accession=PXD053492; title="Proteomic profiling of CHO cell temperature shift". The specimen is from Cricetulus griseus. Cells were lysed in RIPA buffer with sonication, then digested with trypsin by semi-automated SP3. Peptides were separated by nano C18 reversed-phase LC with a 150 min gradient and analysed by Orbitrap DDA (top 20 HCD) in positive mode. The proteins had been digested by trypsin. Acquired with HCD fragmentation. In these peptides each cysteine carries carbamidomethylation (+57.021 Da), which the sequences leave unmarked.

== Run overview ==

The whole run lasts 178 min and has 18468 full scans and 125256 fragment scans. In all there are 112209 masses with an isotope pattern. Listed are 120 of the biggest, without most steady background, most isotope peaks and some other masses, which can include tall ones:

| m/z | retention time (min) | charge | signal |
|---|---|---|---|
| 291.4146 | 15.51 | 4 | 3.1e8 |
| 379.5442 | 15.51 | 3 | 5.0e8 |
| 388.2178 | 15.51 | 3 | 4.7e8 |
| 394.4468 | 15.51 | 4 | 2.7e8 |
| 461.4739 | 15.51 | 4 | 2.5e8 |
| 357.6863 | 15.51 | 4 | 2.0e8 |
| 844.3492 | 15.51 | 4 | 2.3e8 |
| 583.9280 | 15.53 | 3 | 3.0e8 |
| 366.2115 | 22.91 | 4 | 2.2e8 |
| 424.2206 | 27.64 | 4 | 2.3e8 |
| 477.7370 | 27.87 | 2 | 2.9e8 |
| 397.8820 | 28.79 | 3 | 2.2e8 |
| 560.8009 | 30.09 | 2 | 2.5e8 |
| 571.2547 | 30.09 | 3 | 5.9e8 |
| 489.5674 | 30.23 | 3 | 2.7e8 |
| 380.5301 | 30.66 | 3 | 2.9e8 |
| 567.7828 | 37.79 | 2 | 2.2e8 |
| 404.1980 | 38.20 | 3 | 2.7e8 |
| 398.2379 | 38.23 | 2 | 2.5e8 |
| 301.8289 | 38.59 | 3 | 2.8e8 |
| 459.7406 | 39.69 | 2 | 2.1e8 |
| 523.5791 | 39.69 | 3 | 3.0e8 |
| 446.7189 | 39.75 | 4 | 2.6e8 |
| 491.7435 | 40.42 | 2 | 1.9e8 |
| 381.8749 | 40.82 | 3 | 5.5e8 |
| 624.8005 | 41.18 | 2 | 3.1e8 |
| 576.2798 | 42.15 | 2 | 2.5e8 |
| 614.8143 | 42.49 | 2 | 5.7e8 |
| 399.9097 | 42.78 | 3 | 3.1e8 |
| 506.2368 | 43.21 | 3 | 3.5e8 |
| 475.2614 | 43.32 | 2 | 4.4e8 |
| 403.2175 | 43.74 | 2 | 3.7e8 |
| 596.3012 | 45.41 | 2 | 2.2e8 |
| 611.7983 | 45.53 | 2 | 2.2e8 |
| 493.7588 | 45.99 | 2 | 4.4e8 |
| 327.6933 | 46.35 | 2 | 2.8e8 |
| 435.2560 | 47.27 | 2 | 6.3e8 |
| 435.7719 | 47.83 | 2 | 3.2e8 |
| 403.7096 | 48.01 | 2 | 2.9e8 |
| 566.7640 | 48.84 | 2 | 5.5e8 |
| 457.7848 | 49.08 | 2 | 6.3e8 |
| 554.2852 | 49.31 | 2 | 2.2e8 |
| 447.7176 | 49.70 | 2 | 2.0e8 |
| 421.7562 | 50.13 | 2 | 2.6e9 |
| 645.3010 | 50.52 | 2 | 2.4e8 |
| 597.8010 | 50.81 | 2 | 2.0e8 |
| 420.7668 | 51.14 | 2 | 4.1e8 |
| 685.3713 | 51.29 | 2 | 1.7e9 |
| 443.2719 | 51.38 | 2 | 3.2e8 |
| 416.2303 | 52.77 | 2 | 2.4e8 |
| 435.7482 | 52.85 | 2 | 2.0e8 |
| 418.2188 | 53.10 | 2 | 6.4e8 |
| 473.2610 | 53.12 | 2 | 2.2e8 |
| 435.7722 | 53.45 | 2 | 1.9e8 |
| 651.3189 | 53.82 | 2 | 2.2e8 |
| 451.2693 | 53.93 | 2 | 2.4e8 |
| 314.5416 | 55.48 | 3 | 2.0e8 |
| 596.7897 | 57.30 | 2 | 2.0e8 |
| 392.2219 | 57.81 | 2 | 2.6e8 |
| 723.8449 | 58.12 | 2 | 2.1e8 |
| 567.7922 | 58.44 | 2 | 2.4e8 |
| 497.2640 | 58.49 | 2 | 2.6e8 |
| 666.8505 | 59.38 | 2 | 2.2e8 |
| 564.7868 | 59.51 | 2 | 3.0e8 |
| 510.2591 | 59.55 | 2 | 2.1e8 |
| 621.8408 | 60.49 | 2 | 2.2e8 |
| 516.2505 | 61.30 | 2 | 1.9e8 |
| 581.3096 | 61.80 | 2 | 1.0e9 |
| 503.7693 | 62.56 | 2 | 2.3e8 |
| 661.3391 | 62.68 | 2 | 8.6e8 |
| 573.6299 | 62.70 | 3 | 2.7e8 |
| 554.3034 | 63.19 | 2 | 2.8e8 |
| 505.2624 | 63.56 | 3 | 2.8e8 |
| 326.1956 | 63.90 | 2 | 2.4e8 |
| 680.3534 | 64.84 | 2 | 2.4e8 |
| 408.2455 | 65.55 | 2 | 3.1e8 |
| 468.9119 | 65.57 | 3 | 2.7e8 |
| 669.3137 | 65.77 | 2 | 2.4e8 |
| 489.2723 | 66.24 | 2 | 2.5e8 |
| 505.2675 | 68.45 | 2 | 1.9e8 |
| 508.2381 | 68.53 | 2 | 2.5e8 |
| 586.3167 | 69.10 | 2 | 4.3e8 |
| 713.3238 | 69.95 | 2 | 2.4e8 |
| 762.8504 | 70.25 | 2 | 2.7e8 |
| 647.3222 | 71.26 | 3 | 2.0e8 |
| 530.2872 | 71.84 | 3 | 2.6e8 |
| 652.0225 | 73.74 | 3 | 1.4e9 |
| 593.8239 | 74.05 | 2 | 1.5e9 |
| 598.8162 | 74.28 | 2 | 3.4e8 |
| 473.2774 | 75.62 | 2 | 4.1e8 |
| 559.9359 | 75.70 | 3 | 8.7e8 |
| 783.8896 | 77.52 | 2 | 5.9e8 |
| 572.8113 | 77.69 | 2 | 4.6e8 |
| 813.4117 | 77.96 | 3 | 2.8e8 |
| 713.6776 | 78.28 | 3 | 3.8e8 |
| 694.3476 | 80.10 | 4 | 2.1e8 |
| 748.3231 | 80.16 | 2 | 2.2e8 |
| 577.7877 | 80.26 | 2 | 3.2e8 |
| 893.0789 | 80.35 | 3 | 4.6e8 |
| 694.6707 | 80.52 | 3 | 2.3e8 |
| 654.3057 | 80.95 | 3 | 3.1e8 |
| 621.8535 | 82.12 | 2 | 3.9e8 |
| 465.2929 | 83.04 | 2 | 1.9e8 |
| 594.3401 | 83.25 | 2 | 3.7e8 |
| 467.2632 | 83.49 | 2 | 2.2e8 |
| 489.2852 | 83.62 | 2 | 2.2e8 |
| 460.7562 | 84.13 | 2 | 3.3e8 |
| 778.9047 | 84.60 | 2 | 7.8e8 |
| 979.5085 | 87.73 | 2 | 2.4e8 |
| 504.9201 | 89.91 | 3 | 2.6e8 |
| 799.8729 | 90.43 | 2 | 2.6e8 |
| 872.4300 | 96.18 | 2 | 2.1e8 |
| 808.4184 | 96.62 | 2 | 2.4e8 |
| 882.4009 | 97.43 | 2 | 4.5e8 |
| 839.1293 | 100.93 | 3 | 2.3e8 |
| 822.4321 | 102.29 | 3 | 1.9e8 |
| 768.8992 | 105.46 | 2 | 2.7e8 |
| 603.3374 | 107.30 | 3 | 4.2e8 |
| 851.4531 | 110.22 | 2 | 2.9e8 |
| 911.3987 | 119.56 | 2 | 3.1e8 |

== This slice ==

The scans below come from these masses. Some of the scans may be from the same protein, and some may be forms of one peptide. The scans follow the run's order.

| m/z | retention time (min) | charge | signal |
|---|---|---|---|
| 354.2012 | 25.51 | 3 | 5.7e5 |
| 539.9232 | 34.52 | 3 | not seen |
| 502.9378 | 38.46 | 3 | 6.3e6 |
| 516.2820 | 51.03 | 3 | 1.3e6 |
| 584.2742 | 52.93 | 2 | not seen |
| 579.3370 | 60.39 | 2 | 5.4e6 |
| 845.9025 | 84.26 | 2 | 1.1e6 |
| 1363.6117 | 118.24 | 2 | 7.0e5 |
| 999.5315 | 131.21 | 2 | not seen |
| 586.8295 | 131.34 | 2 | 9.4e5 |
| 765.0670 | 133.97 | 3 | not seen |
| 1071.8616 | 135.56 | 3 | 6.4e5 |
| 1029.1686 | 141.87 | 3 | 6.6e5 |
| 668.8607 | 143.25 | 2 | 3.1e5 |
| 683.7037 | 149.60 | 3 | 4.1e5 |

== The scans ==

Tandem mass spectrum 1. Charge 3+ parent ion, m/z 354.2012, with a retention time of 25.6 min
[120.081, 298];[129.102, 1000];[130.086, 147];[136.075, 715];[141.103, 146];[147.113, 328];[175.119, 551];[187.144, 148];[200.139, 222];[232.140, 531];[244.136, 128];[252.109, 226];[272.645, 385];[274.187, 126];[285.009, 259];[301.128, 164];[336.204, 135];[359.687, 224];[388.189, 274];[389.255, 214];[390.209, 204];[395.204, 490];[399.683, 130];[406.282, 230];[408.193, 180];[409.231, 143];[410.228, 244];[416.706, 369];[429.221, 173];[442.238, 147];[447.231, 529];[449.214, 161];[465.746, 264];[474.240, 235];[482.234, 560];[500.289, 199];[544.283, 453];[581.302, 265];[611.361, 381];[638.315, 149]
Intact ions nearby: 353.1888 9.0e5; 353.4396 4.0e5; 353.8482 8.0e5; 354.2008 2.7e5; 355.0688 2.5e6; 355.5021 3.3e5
What each peak is:
mz,ion
175.12,y1
390.21,y3
447.23,y4
544.28,y5
272.65,y5++
389.26,b3
429.22,y4-H2O
500.29,b4-NH3
120.08,F immonium
Call: KFLQPGSQR, probability 99%
Protein: Glutathione S-transferase (LOC100753254, G3I5H1)

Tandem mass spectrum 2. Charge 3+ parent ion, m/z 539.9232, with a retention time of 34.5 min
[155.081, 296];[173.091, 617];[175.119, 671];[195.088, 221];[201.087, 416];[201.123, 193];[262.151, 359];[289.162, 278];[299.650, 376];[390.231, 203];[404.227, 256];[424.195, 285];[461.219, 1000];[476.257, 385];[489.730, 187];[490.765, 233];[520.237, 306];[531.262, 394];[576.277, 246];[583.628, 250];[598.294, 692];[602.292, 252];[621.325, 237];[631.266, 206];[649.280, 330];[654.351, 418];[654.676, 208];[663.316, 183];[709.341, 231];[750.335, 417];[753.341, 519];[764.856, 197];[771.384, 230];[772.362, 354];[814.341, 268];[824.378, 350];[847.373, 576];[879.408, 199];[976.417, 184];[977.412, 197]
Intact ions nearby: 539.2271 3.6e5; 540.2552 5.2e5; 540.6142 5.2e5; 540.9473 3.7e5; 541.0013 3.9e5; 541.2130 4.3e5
What each peak is:
mz,ion
175.12,y1
520.24,y4
649.28,y5
750.34,y6
847.37,y7
424.20,y7++
976.42,y8
602.29,y10++
709.34,y12++
201.09,b2
771.38,b7
631.27,y5-H2O
764.86,y13-H2O++
173.09,a2
977.41,y8 M+1
Call: AEDVKVEPTETEDR, probability 99%
Protein: histone acetyltransferase (Ep300, G3I534)

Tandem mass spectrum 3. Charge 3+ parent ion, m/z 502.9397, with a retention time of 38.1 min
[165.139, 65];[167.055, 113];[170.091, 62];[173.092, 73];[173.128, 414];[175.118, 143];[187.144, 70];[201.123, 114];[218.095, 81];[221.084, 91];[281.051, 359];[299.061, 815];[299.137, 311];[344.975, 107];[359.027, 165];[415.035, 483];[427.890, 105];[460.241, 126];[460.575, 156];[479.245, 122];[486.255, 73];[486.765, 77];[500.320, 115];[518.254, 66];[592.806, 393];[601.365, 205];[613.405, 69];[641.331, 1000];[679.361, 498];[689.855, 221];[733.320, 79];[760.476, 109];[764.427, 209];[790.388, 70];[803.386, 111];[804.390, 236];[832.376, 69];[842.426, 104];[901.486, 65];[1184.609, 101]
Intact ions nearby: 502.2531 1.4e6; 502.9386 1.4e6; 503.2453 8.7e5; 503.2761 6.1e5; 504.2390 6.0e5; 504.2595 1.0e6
What each peak is:
mz,ion
175.12,y1
601.37,y5
764.43,y6
901.49,y7
486.77,y8++
1184.61,y10
592.81,y10++
641.33,y11++
427.89,y11+++
689.86,y12++
460.24,y12+++
460.58,y12+++ M+1
Call: KPPPDAHYVEVVR, probability 99%
Protein: Glutathione S-transferase (LOC100753254, G3I5H1)

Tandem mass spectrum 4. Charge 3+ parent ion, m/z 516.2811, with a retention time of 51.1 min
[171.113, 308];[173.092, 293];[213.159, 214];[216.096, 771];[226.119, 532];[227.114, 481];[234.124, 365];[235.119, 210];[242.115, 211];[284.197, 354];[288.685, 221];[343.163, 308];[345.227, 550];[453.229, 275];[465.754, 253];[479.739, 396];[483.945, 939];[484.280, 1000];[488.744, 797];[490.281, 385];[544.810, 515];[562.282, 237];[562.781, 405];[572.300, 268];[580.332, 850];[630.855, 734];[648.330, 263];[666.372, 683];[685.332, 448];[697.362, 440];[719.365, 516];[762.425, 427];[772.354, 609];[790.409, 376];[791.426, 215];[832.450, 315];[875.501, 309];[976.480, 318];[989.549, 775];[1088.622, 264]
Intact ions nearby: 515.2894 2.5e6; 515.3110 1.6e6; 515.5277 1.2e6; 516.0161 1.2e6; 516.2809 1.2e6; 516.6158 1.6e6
What each peak is:
mz,ion
762.43,y6
875.50,y7
989.55,y8
1088.62,y9
544.81,y9++
580.33,y10++
630.86,y11++
666.37,y12++
216.10,b2
Call: TNATAVNISRPFQK, probability 99%
Protein: La-related protein 4 isoform X2 (Larp4, A0A9J7JC52)

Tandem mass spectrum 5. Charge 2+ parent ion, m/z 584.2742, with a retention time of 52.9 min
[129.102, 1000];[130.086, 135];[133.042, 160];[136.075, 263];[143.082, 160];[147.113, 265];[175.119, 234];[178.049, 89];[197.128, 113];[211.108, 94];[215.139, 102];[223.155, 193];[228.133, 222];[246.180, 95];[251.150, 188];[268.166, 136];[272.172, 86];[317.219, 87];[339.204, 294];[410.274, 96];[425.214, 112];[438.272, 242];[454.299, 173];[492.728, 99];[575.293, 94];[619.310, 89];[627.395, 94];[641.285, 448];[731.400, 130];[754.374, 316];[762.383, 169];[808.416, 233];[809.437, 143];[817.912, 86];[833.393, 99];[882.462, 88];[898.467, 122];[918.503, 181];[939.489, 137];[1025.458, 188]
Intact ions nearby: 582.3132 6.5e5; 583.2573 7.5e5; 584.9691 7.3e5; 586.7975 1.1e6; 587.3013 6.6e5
What each peak is:
mz,ion
147.11,y1
246.18,y2
808.42,y7
1025.46,y9
143.08,b2
129.10,y1-H2O
130.09,y1-NH3
133.04,C(cam) immonium
Call: AAGCDFSNVVK, probability 90%
Protein: 2-iminobutanoate/2-iminopropanoate deaminase (Rida, A0A9J7K1U6)

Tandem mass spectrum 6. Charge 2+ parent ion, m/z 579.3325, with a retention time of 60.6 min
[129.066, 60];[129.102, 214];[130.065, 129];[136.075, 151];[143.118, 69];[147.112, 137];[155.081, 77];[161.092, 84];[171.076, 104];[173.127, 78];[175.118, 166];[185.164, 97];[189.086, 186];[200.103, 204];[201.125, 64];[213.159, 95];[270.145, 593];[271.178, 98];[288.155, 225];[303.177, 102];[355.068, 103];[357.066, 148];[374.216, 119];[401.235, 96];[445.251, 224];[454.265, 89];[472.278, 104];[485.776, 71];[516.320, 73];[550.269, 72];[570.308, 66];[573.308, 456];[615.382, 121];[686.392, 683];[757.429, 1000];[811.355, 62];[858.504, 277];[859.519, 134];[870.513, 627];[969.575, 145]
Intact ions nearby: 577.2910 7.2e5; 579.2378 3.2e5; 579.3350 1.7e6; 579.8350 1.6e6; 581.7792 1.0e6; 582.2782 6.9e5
What each peak is:
mz,ion
175.12,y1
303.18,y3
374.22,y4
445.25,y5
573.31,y6
686.39,y7
757.43,y8
870.51,y9
969.58,y10
189.09,b2
288.16,b3
401.24,b4
472.28,b5
171.08,b2-H2O
270.15,b3-H2O
454.27,b5-H2O
161.09,a2
129.07,internal-AG
173.13,internal-TV-CO
185.16,internal-VL-CO
200.10,internal-QA
201.13,internal-TV
213.16,internal-VL
Call: STVLALQAAGAR, probability 99%
Protein: L-xylulose reductase (Dcxr, G3GXD0)

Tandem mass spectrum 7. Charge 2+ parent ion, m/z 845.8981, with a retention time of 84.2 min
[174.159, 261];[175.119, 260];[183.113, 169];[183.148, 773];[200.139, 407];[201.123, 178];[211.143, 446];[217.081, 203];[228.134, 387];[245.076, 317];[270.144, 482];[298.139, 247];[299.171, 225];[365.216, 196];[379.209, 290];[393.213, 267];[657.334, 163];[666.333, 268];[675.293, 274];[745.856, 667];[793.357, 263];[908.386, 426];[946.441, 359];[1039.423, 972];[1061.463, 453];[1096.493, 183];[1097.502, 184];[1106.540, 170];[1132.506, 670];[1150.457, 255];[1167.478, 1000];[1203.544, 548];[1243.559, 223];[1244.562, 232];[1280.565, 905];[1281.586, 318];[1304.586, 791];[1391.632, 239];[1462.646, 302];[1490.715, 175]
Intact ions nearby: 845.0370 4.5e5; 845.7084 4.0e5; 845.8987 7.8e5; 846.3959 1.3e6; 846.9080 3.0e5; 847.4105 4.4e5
What each peak is:
mz,ion
175.12,y1
379.21,y3
793.36,y7
908.39,y8
1039.42,y9
1167.48,y10
1280.57,y11
1490.72,y13
745.86,y13++
298.14,b3
1150.46,y10-NH3
393.21,b4-H2O
270.14,a3
183.15,internal-PI-CO
211.14,internal-PI
Call: EAPILQMDQNGDFGR, probability 99%
Protein: La-related protein 4 isoform X2 (Larp4, A0A9J7JC52)

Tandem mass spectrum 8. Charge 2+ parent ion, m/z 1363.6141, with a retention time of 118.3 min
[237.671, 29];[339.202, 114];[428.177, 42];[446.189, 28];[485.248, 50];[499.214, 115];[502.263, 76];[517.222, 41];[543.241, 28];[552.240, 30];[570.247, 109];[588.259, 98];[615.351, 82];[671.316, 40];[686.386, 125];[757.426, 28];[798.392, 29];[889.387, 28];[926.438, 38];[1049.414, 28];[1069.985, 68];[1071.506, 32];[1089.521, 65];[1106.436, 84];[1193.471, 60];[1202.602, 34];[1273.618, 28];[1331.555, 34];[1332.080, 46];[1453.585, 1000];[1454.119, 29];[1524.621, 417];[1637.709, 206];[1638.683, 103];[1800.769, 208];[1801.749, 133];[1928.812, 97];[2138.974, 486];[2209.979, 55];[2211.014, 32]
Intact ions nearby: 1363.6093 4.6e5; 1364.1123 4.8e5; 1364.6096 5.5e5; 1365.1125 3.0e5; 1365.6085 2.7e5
What each peak is: none
Call: no peptide assigned

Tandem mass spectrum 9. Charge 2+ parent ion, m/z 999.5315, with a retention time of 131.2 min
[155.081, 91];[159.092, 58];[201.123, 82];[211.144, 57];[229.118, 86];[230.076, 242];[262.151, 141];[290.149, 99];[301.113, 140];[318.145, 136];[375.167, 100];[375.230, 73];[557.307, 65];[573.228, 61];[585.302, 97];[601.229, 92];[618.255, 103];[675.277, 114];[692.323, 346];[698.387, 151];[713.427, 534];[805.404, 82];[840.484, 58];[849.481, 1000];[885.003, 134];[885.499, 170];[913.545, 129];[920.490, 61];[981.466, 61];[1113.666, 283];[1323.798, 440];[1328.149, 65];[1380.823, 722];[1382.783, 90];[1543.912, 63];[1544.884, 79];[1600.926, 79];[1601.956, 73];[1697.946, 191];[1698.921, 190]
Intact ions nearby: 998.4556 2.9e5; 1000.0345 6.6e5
What each peak is:
mz,ion
262.15,y2
375.23,y3
713.43,y6
913.55,y8
1113.67,y10
1323.80,y12
1380.82,y13
1543.91,y14
1600.93,y15
1697.95,y16
849.48,y16++
885.00,y17++
230.08,b2
301.11,b3
618.26,b6
675.28,b7
840.48,y16-H2O++
601.23,b6-NH3
981.47,b10-NH3
155.08,internal-PG
201.12,internal-IS
211.14,internal-PI
318.15,internal-PGY
375.17,internal-PGYG
585.30,internal-PGYGPI
885.50,y17++ M+1
Call: DNAPGYGPIISSLPQLLSR, probability 99%
Protein: Cleavage and polyadenylation specificity factor subunit 5 (Nudt21, A0A061IC83)

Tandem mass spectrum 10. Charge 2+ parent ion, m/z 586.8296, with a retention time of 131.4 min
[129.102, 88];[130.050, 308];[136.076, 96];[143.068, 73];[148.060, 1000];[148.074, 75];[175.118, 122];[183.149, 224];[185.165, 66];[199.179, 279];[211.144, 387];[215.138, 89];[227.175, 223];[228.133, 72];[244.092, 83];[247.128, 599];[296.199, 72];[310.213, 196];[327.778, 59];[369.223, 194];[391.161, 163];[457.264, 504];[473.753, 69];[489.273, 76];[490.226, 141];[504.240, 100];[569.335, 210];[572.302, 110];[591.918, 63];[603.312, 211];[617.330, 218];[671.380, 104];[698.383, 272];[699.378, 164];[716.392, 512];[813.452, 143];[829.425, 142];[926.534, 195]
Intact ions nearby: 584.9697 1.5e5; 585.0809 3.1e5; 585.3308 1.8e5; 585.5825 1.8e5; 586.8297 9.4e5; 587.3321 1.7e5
What each peak is:
mz,ion
148.06,y1
247.13,y2
457.26,y4
227.18,b2
489.27,b4
617.33,b5
716.39,b6
813.45,b7
926.53,b8
130.05,y1-H2O
698.38,b6-H2O
699.38,b6-NH3
199.18,a2
183.15,internal-PL-CO
211.14,internal-PL
228.13,internal-QV
244.09,internal-DQ
310.21,internal-VPL
391.16,internal-FDQ
490.23,internal-FDQV
Call: LLFDQVPLVE, probability 99%
Protein: Glutathione S-transferase (LOC100753254, G3I5H1)

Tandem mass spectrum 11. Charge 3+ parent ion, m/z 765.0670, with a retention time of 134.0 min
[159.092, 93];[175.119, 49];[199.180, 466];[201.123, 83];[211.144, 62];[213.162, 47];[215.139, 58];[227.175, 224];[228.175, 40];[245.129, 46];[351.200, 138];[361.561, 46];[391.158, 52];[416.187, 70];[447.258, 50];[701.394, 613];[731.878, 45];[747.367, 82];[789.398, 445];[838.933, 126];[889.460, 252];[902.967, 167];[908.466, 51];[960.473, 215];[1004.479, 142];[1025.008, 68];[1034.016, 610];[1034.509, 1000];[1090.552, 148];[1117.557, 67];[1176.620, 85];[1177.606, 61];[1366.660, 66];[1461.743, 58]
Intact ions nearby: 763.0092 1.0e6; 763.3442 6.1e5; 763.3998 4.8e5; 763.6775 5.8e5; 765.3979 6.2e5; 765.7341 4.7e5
What each peak is:
mz,ion
175.12,y1
701.39,y6
351.20,y6++
889.46,y8
1004.48,y9
1117.56,y10
789.40,y14++
838.93,y15++
902.97,y16++
960.47,y17++
1034.02,y18++
1090.55,y19++
227.18,b2
1176.62,b10
1461.74,b13
245.13,y2-NH3
731.88,y13-H2O++
1025.01,y18-H2O++
199.18,a2
211.14,internal-PL
215.14,internal-LT
391.16,internal-FDQ
1034.51,y18++ M+1
Call: LLFDQVPLVEIDGMPLTQSR plus a sodium ion in place of a proton (+21.982 Da), site not determined, probability 90%
Protein: Glutathione S-transferase (LOC100753254, G3I5H1)

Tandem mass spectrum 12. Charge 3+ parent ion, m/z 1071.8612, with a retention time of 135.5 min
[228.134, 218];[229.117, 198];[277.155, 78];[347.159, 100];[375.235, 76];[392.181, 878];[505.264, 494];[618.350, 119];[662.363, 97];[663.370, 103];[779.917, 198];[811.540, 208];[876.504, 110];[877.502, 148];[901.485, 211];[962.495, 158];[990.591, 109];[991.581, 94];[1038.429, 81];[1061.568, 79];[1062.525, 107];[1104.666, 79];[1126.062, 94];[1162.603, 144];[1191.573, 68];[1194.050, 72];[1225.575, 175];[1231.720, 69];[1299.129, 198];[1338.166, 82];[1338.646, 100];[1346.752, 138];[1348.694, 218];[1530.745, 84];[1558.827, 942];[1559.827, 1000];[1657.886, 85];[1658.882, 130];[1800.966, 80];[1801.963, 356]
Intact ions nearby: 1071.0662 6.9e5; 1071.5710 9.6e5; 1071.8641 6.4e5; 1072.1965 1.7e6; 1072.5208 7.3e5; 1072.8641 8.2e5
What each peak is:
mz,ion
962.50,y8
1061.57,y9
1162.60,y10
1348.69,y11
1558.83,y13
779.92,y13++
1657.89,y14
229.12,b2
392.18,b3
505.26,b4
618.35,b5
277.16,internal-LY
1559.83,y13 M+1
1658.88,y14 M+1
Call: DLYLISQMDSDQFVPIWTVANMEEIKK, probability 90%
Protein: La-related protein 4 isoform X2 (Larp4, A0A9J7JC52)

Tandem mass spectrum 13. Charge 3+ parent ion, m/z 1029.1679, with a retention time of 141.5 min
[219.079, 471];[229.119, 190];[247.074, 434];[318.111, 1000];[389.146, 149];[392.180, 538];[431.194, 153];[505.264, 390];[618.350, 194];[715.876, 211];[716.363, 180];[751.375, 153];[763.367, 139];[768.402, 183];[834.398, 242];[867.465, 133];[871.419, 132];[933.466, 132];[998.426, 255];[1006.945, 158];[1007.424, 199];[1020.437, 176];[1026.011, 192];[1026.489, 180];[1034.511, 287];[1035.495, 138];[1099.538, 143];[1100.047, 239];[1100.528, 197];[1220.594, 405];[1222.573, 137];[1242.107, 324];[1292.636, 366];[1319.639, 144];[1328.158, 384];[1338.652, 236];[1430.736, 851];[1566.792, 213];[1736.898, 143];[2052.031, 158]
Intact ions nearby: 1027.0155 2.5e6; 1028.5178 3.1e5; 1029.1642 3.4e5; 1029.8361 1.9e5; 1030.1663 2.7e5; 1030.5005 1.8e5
Against scan 12, this peptide measures about 128.08 Da lighter. Recurring here: scan 12's b2, b3, b4 and b5. Shifted by that mass, divided by the ion's charge: scan 12's y8 to 834.40 (y7 here), y10 to 1034.51 (y9 here), y11 to 1220.59 (y10 here), y13 to 1430.74 (y12 here), y13++ to 715.88 (y12++ here).
What each peak is:
mz,ion
763.37,y6
834.40,y7
933.47,y8
1034.51,y9
1220.59,y10
1430.74,y12
715.88,y12++
229.12,b2
392.18,b3
505.26,b4
618.35,b5
1338.65,y23-H2O++
Call: DLYLISQMDSDQFVPIWTVANMEEIK, probability 90%
Protein: La-related protein 4 isoform X2 (Larp4, A0A9J7JC52)

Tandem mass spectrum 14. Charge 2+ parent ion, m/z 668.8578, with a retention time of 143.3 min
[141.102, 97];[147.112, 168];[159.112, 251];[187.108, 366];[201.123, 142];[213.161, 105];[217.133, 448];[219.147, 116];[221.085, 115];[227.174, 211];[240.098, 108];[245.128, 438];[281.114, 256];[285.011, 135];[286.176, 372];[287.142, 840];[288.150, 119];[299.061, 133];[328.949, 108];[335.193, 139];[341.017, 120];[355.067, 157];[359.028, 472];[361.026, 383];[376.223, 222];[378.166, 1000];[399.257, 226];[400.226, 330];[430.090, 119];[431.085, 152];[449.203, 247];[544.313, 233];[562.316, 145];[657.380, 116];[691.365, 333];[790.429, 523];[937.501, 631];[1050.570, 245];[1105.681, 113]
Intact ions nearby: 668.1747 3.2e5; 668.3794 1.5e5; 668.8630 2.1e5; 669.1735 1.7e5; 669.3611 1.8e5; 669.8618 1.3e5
What each peak is:
mz,ion
147.11,y1
335.19,y3
562.32,y5
691.37,y6
790.43,y7
937.50,y8
1050.57,y9
287.14,b2
400.23,b3
544.31,y5-H2O
Call: [Acetyl]-MLLFVEQVTSK, probability 99%
Protein: La-related protein 4 isoform X2 (Larp4, A0A9J7JC52)

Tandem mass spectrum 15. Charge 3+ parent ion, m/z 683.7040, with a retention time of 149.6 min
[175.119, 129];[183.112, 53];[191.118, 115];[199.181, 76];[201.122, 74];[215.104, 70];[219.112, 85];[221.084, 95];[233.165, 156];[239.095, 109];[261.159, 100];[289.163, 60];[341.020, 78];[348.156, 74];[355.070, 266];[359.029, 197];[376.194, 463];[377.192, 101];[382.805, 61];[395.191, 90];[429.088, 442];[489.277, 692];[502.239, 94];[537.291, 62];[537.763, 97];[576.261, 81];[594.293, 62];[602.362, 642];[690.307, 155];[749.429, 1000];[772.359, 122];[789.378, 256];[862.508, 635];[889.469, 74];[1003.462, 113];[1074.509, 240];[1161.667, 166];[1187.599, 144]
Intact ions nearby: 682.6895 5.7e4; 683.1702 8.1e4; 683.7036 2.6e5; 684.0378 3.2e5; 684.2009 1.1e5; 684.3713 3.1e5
What each peak is:
mz,ion
175.12,y1
289.16,y2
376.19,y3
489.28,y4
602.36,y5
749.43,y6
862.51,y7
1161.67,y10
219.11,b2
348.16,b3
576.26,b5
690.31,b6
789.38,b7
1003.46,b9
1074.51,b10
1187.60,b11
772.36,b7-NH3
191.12,a2
183.11,internal-LS-H2O
201.12,internal-LS
215.10,internal-VD
233.17,internal-LF-CO
261.16,internal-LF
Call: FAEVENVVDAILFLLSNR, probability 99%
Protein: L-xylulose reductase (Dcxr, G3GXD0)

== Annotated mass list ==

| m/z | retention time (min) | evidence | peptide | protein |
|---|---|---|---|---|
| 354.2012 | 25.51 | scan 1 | KFLQPGSQR | Glutathione S-transferase (G3I5H1) |
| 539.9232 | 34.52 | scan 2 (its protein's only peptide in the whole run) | AEDVKVEPTETEDR | Ep300 (rests on one peptide) |
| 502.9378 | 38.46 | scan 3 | KPPPDAHYVEVVR | Glutathione S-transferase (G3I5H1) |
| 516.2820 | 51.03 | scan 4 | TNATAVNISRPFQK | Larp4 |
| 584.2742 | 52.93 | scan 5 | AAGCDFSNVVK | Rida |
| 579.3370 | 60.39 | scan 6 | STVLALQAAGAR | Dcxr |
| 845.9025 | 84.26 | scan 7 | EAPILQMDQNGDFGR | Larp4 |
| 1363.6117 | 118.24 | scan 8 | unlabelled | - |
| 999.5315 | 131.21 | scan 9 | DNAPGYGPIISSLPQLLSR | Nudt21 |
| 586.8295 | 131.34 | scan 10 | LLFDQVPLVE | Glutathione S-transferase (G3I5H1) |
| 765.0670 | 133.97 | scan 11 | LLFDQVPLVEIDGMPLTQSR with a sodium ion in place of a proton (+21.982 Da) (unlocalised) | Glutathione S-transferase (G3I5H1) |
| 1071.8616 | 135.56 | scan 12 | DLYLISQMDSDQFVPIWTVANMEEIKK | Larp4 |
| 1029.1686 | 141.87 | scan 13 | DLYLISQMDSDQFVPIWTVANMEEIK | Larp4 |
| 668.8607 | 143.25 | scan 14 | [Acetyl]-MLLFVEQVTSK | Larp4 |
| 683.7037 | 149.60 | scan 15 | FAEVENVVDAILFLLSNR | Dcxr |

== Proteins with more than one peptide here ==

- Scans 1, 3, 10 and 11: 4 peptides of Glutathione S-transferase (LOC100753254, G3I5H1). These scans cover residues 50-69 and 196-217 of its 222 residues.
- Scans 4, 7, 12, 13 and 14: 5 peptides of La-related protein 4 isoform X2 (Larp4, A0A9J7JC52). These scans cover residues 1-11, 136-162, 356-369 and 426-440 of its 722 residues.
- Scans 6 and 15: 2 peptides of L-xylulose reductase (Dcxr, G3GXD0). These scans cover residues 22-33 and 209-226 of its 244 residues.